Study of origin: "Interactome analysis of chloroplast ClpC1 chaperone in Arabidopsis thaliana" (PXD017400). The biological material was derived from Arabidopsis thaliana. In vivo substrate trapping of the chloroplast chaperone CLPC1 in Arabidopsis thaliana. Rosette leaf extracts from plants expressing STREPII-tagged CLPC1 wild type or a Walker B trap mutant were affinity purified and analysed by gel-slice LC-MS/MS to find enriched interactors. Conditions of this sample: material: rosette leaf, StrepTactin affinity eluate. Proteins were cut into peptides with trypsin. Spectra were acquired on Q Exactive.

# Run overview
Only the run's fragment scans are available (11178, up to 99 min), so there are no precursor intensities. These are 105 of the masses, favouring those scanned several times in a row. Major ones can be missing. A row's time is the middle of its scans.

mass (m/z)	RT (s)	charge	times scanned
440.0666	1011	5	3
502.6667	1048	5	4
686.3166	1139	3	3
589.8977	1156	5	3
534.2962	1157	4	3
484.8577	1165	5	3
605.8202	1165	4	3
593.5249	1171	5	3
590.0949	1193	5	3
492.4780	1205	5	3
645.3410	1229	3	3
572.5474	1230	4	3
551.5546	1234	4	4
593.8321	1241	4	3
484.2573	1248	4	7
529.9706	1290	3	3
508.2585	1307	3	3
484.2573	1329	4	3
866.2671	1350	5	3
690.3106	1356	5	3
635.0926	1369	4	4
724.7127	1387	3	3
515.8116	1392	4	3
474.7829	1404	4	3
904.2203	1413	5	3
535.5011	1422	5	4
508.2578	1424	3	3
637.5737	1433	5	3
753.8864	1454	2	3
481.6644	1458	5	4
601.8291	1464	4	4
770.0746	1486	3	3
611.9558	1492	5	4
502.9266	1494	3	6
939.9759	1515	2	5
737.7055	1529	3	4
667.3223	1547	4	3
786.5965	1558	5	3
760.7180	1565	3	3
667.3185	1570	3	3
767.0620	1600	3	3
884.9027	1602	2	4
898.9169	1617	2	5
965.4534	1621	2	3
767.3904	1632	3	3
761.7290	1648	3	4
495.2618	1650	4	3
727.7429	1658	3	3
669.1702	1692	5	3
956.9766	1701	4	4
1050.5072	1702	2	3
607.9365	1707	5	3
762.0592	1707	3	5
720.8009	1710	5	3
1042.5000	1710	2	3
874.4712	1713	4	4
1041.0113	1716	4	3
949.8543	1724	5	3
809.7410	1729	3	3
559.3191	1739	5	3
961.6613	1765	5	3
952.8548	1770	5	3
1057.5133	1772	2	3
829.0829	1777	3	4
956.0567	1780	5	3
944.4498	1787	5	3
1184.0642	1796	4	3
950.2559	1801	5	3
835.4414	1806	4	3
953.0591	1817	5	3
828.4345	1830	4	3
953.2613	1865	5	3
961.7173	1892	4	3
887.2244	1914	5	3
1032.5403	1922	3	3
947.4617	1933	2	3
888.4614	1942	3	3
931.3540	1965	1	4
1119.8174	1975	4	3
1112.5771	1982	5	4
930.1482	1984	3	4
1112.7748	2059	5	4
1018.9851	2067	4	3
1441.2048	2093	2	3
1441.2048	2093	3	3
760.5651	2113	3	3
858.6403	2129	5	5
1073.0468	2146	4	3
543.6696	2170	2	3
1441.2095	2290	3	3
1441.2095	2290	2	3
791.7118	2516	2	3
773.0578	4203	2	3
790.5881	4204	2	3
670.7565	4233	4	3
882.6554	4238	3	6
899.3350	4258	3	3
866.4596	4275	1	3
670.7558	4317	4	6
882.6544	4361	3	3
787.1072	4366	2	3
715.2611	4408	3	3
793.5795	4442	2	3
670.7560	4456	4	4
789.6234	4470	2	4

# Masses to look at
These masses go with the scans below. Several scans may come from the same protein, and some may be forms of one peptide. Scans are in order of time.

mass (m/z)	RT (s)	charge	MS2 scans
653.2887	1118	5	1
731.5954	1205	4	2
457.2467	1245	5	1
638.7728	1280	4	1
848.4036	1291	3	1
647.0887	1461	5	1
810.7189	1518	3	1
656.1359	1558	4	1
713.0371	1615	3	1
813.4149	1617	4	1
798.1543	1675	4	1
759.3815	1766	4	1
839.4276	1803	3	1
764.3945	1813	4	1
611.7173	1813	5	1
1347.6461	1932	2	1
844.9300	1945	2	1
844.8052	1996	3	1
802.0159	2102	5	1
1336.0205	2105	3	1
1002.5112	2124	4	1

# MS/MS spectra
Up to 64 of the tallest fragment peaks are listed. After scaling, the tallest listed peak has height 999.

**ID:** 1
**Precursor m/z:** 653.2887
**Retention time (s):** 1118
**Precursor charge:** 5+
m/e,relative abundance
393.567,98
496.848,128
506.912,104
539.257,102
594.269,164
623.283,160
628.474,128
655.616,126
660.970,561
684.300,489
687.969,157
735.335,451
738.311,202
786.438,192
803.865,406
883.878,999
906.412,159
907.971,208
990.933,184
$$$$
Marked peaks:
y13(2+): 735.335
y14(2+): 803.865
y15(2+): 883.878
y18(3+): 684.300
b5: 594.269
Proposed peptide: FKGTC[Carbamidomethyl]VSASNC[Carbamidomethyl]ANVC[Carbamidomethyl]HNEGFVGGNC[Carbamidomethyl]RGFR
P(correct): 0.60
Competing matches: none close

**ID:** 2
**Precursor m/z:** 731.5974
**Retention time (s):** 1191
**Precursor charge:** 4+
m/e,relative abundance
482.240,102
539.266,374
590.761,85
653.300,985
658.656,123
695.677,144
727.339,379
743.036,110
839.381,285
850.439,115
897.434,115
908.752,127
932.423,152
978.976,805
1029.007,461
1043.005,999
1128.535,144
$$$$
Marked peaks:
y4: 482.240
y6: 653.300
y7: 839.381
b17(2+): 978.976
b18(2+): 1043.005
b18(3+): 695.677
parent-NH3(4+): 727.339
Proposed peptide: LSWGRSPNKQWRSDSGNQWNGGYSR
P(correct): 0.60
Competing matches: none close

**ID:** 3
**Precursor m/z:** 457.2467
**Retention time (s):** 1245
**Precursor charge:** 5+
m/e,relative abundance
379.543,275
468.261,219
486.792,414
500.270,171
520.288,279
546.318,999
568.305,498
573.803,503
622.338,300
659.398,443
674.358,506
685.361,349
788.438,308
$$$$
Marked peaks:
y4: 546.318
y5: 659.398
y6: 788.438
y7(2+): 468.261
y9(2+): 573.803
y10(2+): 622.338
b6: 685.361
b9(2+): 520.288
b10(3+): 379.543
b12(2+): 674.358
Proposed peptide: TQRGIEKPEPPNFEIGWKR
P(correct): 0.90
Competing matches: none close

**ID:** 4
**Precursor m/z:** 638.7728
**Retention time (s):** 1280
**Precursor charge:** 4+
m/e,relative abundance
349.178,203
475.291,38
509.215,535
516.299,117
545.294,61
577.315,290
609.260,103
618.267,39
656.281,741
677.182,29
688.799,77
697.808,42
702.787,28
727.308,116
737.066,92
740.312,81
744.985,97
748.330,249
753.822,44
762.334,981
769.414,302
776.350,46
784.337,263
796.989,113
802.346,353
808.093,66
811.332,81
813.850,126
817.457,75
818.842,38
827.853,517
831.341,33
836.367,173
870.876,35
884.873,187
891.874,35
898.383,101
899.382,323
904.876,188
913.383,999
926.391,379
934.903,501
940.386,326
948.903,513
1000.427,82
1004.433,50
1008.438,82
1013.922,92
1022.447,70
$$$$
Marked peaks:
y3: 349.178
y4: 509.215
y5: 656.281
y6: 727.308
y7: 784.337
y8: 898.383
y19(3+): 744.985
y21(3+): 802.346
b12(2+): 697.808
b13(2+): 762.334
b14(2+): 827.853
b15(2+): 884.873
b16(2+): 913.383
b16(3+): 609.260
b17(2+): 948.903
b18(2+): 1022.447
b7-NH3: 831.341
b12-H2O(2+): 688.799
b13-NH3(2+): 753.822
b14-H2O(2+): 818.842
b16-NH3(2+): 904.876
b17-NH3(2+): 940.386
b18-NH3(2+): 1013.922
Proposed peptide: FGDENERSRAMTEMNGAFC[Carbamidomethyl]SSR
P(correct): 0.90
Competing matches: none close

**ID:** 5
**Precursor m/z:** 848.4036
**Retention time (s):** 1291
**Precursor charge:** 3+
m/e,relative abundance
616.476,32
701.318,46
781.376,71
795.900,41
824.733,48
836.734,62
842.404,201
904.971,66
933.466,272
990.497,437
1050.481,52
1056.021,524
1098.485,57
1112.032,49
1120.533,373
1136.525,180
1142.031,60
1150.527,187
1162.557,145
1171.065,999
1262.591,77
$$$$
Marked peaks:
y14(2+): 795.900
y16(2+): 904.971
y17(2+): 933.466
y18(2+): 990.497
y19(2+): 1056.021
y20(2+): 1120.533
y21(2+): 1171.065
b21(2+): 1150.527
y20-NH3(2+): 1112.032
y21-NH3(2+): 1162.557
b21-NH3(2+): 1142.031
parent-H2O(3+): 842.404
Proposed peptide: AMTEMNGAFC[Carbamidomethyl]SSRQMRVGIATPK
P(correct): 0.90
Competing matches: none close

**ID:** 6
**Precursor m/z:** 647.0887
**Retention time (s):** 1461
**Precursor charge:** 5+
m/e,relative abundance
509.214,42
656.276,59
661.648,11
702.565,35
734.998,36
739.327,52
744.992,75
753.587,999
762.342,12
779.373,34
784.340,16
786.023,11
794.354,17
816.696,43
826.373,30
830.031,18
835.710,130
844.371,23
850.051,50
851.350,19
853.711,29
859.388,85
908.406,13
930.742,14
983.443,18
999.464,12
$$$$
Against scan 4, the neutral mass is about 679.35 Da heavier. The peaks in common include that scan's y4, y5, y7 and y19(3+). Shifted by that mass, divided by the ion's charge: that scan's b16(3+) to 835.710 (b22(3+) here).
Marked peaks:
y4: 509.214
y5: 656.276
y7: 784.340
y19(3+): 744.992
y22(3+): 851.350
b9: 999.464
b19(3+): 734.998
b21(3+): 816.696
b22(3+): 835.710
b23(3+): 859.388
b24(3+): 908.406
Proposed peptide: GYGFVRFGDENERSRAMTEMNGAFC[Carbamidomethyl]SSR
P(correct): 0.90
Competing matches: none close

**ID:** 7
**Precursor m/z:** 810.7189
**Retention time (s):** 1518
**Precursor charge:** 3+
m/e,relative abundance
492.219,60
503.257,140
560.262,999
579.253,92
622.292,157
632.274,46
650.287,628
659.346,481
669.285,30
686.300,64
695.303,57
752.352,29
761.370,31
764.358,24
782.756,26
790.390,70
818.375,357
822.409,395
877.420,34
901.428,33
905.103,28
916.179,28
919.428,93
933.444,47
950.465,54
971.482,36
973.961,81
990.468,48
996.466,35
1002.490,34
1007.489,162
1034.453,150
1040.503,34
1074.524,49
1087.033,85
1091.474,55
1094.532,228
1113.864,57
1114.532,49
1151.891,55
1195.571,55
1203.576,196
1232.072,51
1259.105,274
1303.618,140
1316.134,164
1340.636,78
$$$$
Marked peaks: -
Proposed peptide: unidentified

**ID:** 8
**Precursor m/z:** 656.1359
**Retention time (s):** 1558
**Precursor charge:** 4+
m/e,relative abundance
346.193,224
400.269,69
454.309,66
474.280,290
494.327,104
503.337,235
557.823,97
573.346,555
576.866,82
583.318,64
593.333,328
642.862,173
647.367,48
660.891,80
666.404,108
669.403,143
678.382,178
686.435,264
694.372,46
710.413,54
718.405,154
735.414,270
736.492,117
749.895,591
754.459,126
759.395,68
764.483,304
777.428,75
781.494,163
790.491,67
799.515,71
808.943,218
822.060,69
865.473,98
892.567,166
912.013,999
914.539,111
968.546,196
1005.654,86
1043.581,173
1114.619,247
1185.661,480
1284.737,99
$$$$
Marked peaks:
y4: 474.280
y5: 573.346
y6: 686.435
y7: 799.515
y7(2+): 400.269
y8: 914.539
y9: 1043.581
y10: 1114.619
y10(2+): 557.823
y11: 1185.661
y11(2+): 593.333
y12: 1284.737
y12(2+): 642.862
y13(2+): 678.382
y14(2+): 735.414
y15(2+): 808.943
y16(2+): 865.473
b4: 454.309
b7: 764.483
b8: 892.567
b9: 1005.654
b9(2+): 503.337
b10(2+): 576.866
b12(2+): 669.403
b14(2+): 754.459
b17(2+): 912.013
b18(2+): 968.546
b9-H2O(2+): 494.327
b12-NH3(2+): 660.891
Proposed peptide: LLARPNVKLFNAVAAEDLIVKGNR
P(correct): 0.99
Competing matches: none close

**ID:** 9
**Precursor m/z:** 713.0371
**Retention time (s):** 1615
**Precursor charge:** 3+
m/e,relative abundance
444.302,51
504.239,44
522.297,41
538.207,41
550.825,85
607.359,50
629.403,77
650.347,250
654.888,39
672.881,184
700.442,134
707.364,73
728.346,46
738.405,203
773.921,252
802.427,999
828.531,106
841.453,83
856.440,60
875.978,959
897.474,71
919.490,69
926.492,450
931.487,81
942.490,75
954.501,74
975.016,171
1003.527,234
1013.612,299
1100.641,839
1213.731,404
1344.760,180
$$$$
Marked peaks:
y6: 629.403
y7: 700.442
y8: 828.531
y10: 1013.612
y11: 1100.641
y11(2+): 550.825
y12: 1213.731
y12(2+): 607.359
y13: 1344.760
y13(2+): 672.881
y14(2+): 738.405
y15(2+): 773.921
y16(2+): 802.427
y17(2+): 875.978
y18(2+): 926.492
y19(2+): 975.016
y19(3+): 650.347
y20(2+): 1003.527
parent-NH3(3+): 707.364
Proposed peptide: MGPTFGAMMISGQKAGQLALK
P(correct): 0.99
Competing matches: none close

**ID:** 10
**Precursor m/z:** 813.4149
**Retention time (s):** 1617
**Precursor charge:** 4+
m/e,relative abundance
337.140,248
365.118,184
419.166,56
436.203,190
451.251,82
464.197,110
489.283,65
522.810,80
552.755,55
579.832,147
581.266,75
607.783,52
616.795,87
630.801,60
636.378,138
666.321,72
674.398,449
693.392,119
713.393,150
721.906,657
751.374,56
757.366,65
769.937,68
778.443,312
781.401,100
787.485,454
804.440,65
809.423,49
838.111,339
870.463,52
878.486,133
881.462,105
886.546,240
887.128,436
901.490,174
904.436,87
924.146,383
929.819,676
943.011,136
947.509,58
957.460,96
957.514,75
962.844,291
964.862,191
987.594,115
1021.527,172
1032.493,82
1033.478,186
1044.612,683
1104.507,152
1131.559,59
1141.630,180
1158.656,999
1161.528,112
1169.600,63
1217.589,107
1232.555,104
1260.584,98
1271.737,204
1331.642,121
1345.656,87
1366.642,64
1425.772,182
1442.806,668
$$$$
Marked peaks:
y4: 489.283
y6: 674.398
y7: 787.485
y8: 886.546
y9: 987.594
y10: 1044.612
y10(2+): 522.810
y11: 1158.656
y11(2+): 579.832
y12: 1271.737
y12(2+): 636.378
y13(2+): 693.392
y14: 1442.806
y14(2+): 721.906
y15(2+): 778.443
y17(2+): 878.486
y18(2+): 943.011
y24(3+): 838.111
y25(3+): 887.128
y26(3+): 929.819
y27(3+): 962.844
b5: 464.197
b13: 1366.642
y11-NH3: 1141.630
y14-NH3: 1425.772
y14-NH3(2+): 713.393
y15-NH3(2+): 769.937
a5: 436.203
Proposed peptide: GCGFVQFANRQSAEEAIGNLNGTVIGKNTVR
P(correct): 0.99
Competing matches: none close

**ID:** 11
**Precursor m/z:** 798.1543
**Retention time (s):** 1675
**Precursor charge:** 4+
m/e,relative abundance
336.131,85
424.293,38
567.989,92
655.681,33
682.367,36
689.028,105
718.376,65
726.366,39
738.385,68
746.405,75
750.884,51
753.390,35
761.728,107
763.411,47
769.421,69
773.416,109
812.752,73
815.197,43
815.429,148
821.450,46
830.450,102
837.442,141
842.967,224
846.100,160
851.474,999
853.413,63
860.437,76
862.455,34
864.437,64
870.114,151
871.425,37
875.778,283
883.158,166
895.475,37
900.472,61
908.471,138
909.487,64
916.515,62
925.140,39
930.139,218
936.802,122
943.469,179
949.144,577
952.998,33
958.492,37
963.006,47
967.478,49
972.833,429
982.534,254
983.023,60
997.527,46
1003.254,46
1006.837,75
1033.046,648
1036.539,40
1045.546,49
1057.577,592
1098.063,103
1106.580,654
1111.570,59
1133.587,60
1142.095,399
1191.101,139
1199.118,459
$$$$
Marked peaks:
y11(2+): 682.367
y12(2+): 746.405
y14(2+): 851.474
y14(3+): 567.989
y17(2+): 1033.046
y17(3+): 689.028
y18(2+): 1106.580
y19(2+): 1142.095
y19(3+): 761.728
y20(2+): 1199.118
y21(3+): 837.442
y22(3+): 875.778
y23(3+): 930.139
y24(3+): 949.144
y25(3+): 972.833
y6-H2O: 830.450
y14-NH3(2+): 842.967
y15-NH3(2+): 900.472
y18-NH3(2+): 1098.063
y19-NH3(2+): 1133.587
Proposed peptide: ATTAGYDLNAFTFDPIKESIVSREMTRR
P(correct): 0.90
Competing matches: none close

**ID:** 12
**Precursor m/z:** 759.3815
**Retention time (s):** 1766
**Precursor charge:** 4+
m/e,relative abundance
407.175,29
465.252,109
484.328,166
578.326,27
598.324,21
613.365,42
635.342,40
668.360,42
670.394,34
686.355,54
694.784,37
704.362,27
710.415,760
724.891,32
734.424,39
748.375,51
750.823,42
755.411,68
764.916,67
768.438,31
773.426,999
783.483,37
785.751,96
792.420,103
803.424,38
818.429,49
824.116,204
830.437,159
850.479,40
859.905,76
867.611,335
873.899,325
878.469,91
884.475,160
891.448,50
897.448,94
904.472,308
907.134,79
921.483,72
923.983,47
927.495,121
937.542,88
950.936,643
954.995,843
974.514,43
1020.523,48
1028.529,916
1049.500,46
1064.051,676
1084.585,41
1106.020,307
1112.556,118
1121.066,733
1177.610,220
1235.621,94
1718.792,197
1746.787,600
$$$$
Marked peaks:
y11(2+): 668.360
y12(2+): 724.891
y13(2+): 773.426
y15(2+): 904.472
y16(2+): 954.995
y17(2+): 1028.529
y18(2+): 1064.051
y19(2+): 1121.066
y20(2+): 1177.610
y8-NH3: 974.514
y13-NH3(2+): 764.916
y19-NH3(2+): 1112.556
Proposed peptide: ATTAGYDLNAFTFDPIKESIVSREMTR via the M+1 peak
P(correct): 0.90
Competing matches: none close

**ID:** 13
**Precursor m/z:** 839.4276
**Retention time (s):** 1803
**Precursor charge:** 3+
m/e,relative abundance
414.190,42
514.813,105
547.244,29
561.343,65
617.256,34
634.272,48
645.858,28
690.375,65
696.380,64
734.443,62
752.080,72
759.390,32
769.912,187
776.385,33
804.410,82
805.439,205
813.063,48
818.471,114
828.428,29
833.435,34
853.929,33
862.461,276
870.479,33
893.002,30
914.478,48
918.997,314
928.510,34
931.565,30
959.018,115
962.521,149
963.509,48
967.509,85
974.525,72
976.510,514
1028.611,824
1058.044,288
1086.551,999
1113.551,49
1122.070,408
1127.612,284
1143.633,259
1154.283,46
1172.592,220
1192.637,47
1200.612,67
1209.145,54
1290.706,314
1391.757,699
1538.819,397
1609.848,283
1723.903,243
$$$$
Compared with scan 11, this peptide measures about 673.33 Da lighter. Moved by the same mass, divided by the ion's charge: that scan's y14(2+) to 514.813 (y9(2+) here), y17(2+) to 696.380 (y12(2+) here), y18(2+) to 769.912 (y13(2+) here), y19(2+) to 805.439 (y14(2+) here), y20(2+) to 862.461 (y15(2+) here).
Marked peaks:
y5: 561.343
y6: 690.375
y7: 818.471
y8: 931.565
y9: 1028.611
y9(2+): 514.813
y10: 1143.633
y11: 1290.706
y11(2+): 645.858
y12: 1391.757
y12(2+): 696.380
y13: 1538.819
y13(2+): 769.912
y14: 1609.848
y14(2+): 805.439
y15: 1723.903
y15(2+): 862.461
y16(2+): 918.997
y17(2+): 976.510
y18(2+): 1058.044
y19(2+): 1086.551
y20(2+): 1122.070
y21(2+): 1172.592
y15-NH3(2+): 853.929
y17-H2O(2+): 967.509
y20-NH3(2+): 1113.551
b6-H2O: 547.244
parent-H2O(3+): 833.435
Proposed peptide: ATTAGYDLNAFTFDPIKESIVSR
P(correct): 0.99
Competing matches: none close

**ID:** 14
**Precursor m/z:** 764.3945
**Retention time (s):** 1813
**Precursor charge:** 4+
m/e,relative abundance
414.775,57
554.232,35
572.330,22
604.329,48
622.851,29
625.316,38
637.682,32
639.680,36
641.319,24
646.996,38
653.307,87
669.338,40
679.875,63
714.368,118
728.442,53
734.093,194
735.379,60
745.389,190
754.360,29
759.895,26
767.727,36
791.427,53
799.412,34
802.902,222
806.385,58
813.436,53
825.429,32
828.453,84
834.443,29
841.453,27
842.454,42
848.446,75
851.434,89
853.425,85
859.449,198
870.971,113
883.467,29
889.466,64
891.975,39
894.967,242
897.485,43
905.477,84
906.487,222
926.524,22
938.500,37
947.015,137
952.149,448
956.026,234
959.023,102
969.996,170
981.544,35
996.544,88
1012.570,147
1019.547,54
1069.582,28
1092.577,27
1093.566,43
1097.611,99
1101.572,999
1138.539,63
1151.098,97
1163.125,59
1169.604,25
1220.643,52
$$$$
Marked peaks:
y7(2+): 414.775
y10(2+): 572.330
y11(2+): 622.851
y12(2+): 679.875
y13(2+): 745.389
y14(2+): 802.902
y15(2+): 859.449
y16(2+): 894.967
y17(2+): 959.023
y17(3+): 639.680
y20(2+): 1101.572
y21(2+): 1151.098
y22(3+): 813.436
y24(3+): 889.466
y26(3+): 952.149
y26(4+): 714.368
b7: 754.360
b8: 853.425
b11: 1138.539
b13(2+): 669.338
y20-H2O(2+): 1092.577
b12-NH3(2+): 625.316
a8: 825.429
parent-H2O(4+): 759.895
Proposed peptide: SIGMIDHVPGMKALDMNTAEDAIVRLTR
P(correct): 0.99
Competing matches: none close

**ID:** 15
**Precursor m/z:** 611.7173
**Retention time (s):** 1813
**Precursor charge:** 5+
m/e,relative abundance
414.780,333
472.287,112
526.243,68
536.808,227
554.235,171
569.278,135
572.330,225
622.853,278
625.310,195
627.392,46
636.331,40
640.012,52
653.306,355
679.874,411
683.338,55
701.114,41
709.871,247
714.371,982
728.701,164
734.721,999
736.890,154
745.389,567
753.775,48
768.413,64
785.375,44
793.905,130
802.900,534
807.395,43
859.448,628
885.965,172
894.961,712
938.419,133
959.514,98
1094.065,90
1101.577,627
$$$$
The same neutral mass as scan 14, in a different charge state and at about the same time. Recurring here: scan 14's y10(2+), y11(2+), y12(2+), y13(2+), y14(2+), y15(2+), y16(2+) and y20(2+).
Marked peaks:
y7(2+): 414.780
y8(2+): 472.287
y9(2+): 536.808
y10(2+): 572.330
y11(2+): 622.853
y12(2+): 679.874
y13(2+): 745.389
y14(2+): 802.900
y15(2+): 859.448
y16(2+): 894.961
y20(2+): 1101.577
y20(3+): 734.721
y5-NH3: 627.392
y13-NH3(2+): 736.890
y14-H2O(2+): 793.905
y16-H2O(2+): 885.965
b12-NH3(2+): 625.310
Proposed peptide: SIGMIDHVPGMKALDMNTAEDAIVRLTR
P(correct): 0.90
Competing matches: none close

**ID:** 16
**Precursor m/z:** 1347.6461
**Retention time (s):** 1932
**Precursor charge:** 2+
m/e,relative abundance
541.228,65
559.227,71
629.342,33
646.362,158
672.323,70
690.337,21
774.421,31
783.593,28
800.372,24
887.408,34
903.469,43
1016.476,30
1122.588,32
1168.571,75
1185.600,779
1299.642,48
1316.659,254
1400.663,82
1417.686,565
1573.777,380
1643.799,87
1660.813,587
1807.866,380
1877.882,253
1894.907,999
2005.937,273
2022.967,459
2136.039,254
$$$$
Marked peaks:
y5: 646.362
y6: 774.421
y7: 903.469
y10: 1185.600
y11: 1316.659
y12: 1417.686
y14: 1573.777
y15: 1660.813
y16: 1807.866
y17: 1894.907
y18: 2022.967
y19: 2136.039
y21(2+): 1168.571
b6: 559.227
b7: 672.323
b8: 800.372
b9: 887.408
y5-NH3: 629.342
y12-NH3: 1400.663
y15-NH3: 1643.799
y17-NH3: 1877.882
y18-NH3: 2005.937
b6-H2O: 541.228
b10-H2O: 1016.476
Proposed peptide: SAAEEALQSFSGVTMPNAEQPFRLN
P(correct): 0.99
Competing matches: none close

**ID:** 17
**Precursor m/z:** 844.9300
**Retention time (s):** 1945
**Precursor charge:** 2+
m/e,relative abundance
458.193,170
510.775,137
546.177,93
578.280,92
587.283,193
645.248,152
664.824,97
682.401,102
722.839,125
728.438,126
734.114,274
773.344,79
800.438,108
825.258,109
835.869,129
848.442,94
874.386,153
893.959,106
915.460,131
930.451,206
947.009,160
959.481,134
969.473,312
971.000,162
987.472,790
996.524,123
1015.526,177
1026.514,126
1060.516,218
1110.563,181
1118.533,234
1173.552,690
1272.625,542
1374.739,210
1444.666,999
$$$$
Marked peaks:
b7: 546.177
b8: 645.248
b9: 773.344
b10: 874.386
b11: 987.472
b12: 1173.552
b12(2+): 587.283
b13: 1272.625
b15: 1444.666
b15(2+): 722.839
b11-H2O: 969.473
b12-H2O(2+): 578.280
a11: 959.481
Proposed peptide: GGSGGDDVKTLWVGDLL
P(correct): 0.99
Competing matches: none close

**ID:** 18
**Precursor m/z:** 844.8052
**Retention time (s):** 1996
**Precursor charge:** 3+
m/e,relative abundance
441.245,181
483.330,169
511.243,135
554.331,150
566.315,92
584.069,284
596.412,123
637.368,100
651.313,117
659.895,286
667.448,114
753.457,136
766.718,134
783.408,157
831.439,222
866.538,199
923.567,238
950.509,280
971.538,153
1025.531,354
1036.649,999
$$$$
Marked peaks:
b5: 441.245
b6: 554.331
b8: 753.457
b9: 866.538
b10: 923.567
b11: 1036.649
b14(2+): 659.895
Proposed peptide: AGQLALKALGLPNAIDGTLVGNLSPE
P(correct): 0.90
Competing matches: none close

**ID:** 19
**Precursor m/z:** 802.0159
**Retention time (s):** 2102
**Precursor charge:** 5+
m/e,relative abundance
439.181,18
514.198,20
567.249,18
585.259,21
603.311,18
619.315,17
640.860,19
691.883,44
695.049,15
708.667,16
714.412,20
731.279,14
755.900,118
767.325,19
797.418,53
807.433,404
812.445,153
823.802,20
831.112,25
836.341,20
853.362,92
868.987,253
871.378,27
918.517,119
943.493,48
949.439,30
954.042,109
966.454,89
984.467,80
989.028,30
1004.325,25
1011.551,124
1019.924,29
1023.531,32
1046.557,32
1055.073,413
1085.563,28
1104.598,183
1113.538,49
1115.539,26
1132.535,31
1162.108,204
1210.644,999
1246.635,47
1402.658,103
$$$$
Marked peaks:
y12(2+): 640.860
y14(2+): 755.900
y15(2+): 812.445
y16(2+): 868.987
y17(2+): 918.517
y18(2+): 954.042
y19(2+): 1011.551
y20(2+): 1055.073
y21(2+): 1104.598
y22(2+): 1162.108
y23(2+): 1210.644
y23(3+): 807.433
y24(3+): 831.112
b9: 871.378
b10: 984.467
b14: 1402.658
y20-NH3(2+): 1046.557
b8-NH3: 767.325
b9-H2O: 853.362
b10-H2O: 966.454
Proposed peptide: ASENGPDLSIFVGDLAPDVSDAVLLETFAGRYPSVKGAK
P(correct): 0.90
Competing matches: none close

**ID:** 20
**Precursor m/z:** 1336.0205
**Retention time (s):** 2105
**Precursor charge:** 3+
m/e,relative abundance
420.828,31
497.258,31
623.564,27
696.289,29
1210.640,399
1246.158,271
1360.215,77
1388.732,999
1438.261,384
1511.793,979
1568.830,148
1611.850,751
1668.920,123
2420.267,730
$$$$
Marked peaks:
y23: 2420.267
y23(2+): 1210.640
y24(2+): 1246.158
y26(2+): 1360.215
y27(2+): 1388.732
y28(2+): 1438.261
y29(2+): 1511.793
y31(2+): 1611.850
Proposed peptide: ASENGPDLSIFVGDLAPDVSDAVLLETFAGRYPSVKGAK
P(correct): 0.60
Competing matches: none close

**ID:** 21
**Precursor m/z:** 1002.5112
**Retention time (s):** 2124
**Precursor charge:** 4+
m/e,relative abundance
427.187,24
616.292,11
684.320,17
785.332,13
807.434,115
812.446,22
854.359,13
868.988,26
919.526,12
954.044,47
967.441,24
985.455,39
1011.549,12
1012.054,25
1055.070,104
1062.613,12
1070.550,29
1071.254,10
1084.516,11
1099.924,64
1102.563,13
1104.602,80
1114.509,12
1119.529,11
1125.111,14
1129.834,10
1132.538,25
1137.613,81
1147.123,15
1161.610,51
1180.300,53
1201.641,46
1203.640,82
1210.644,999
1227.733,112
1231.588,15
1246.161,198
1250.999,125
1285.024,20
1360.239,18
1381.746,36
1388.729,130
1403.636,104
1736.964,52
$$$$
Against scan 19, the neutral mass is about 0.97 Da heavier. Recurring here: that scan's y15(2+), y16(2+), y18(2+), y19(2+), y20(2+), y21(2+), y23(2+) and y23(3+). Moved by the same mass: that scan's b10 to 985.455, b14 to 1403.636.
Marked peaks:
y10: 1062.613
y13: 1381.746
y15(2+): 812.446
y16: 1736.964
y16(2+): 868.988
y18(2+): 954.044
y19(2+): 1011.549
y20(2+): 1055.070
y21(2+): 1104.602
y23(2+): 1210.644
y23(3+): 807.434
y24(2+): 1246.161
y26(2+): 1360.239
y27(2+): 1388.729
b8: 785.332
b10: 985.455
b12: 1231.588
b14: 1403.636
y23-H2O(2+): 1201.641
b9-H2O: 854.359
b10-H2O: 967.441
b11-H2O: 1114.509
y19(2+) iso1: 1012.054
Proposed peptide: ASEN[Deamidated]GPDLSIFVGDLAPDVSDAVLLETFAGRYPSVKGAK
P(correct): 0.80
Competing matches: none close

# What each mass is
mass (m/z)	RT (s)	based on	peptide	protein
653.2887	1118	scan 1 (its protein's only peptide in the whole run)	FKGTC[Carbamidomethyl]VSASNC[Carbamidomethyl]ANVC[Carbamidomethyl]HNEGFVGGNC[Carbamidomethyl]RGFR (uncertain)	PDF2.2, if the peptide is right (rests on one peptide)
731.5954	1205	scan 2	LSWGRSPNKQWRSDSGNQWNGGYSR (uncertain)	RBP47A, if the peptide is right
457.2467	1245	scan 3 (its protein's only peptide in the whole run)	TQRGIEKPEPPNFEIGWKR	CRR41 (rests on one peptide)
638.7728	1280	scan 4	FGDENERSRAMTEMNGAFC[Carbamidomethyl]SSR	RBP47A
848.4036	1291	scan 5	AMTEMNGAFC[Carbamidomethyl]SSRQMRVGIATPK	RBP47A
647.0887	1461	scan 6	GYGFVRFGDENERSRAMTEMNGAFC[Carbamidomethyl]SSR	RBP47A
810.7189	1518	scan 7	unknown	-
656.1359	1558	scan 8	LLARPNVKLFNAVAAEDLIVKGNR	THI1
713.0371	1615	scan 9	MGPTFGAMMISGQKAGQLALK	THI1
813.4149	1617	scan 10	GCGFVQFANRQSAEEAIGNLNGTVIGKNTVR	RBP47A
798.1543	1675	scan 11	ATTAGYDLNAFTFDPIKESIVSREMTRR	THI1
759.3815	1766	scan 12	ATTAGYDLNAFTFDPIKESIVSREMTR via the M+1 peak	THI1
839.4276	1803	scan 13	ATTAGYDLNAFTFDPIKESIVSR	THI1
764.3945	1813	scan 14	SIGMIDHVPGMKALDMNTAEDAIVRLTR	THI1
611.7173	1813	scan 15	SIGMIDHVPGMKALDMNTAEDAIVRLTR	THI1
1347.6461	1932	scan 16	SAAEEALQSFSGVTMPNAEQPFRLN	RBP47A
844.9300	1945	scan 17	GGSGGDDVKTLWVGDLL	RBP47A
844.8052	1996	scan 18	AGQLALKALGLPNAIDGTLVGNLSPE	THI1
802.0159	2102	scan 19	ASENGPDLSIFVGDLAPDVSDAVLLETFAGRYPSVKGAK	RBP47A
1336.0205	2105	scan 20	ASENGPDLSIFVGDLAPDVSDAVLLETFAGRYPSVKGAK (uncertain)	RBP47A, if the peptide is right
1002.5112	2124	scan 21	ASEN[Deamidated]GPDLSIFVGDLAPDVSDAVLLETFAGRYPSVKGAK (uncertain)	RBP47A, if the peptide is right

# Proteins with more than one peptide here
- Scans 4, 5, 6, 10, 16, 17 and 19: 7 peptides of Polyadenylate-binding protein RBP47A (RBP47A, F4I3B3). These scans cover residues 111-127, 171-195, 206-244, 256-293 and 363-393 of its 445 residues. Scans 2, 20 and 21 may belong here too.
- Scans 8, 9, 11, 12, 13, 14, 15 and 18: 7 peptides of Thiamine thiazole synthase, chloroplastic (THI1, Q38814). These scans cover residues 46-73, 173-196, 247-274 and 296-335 of its 349 residues.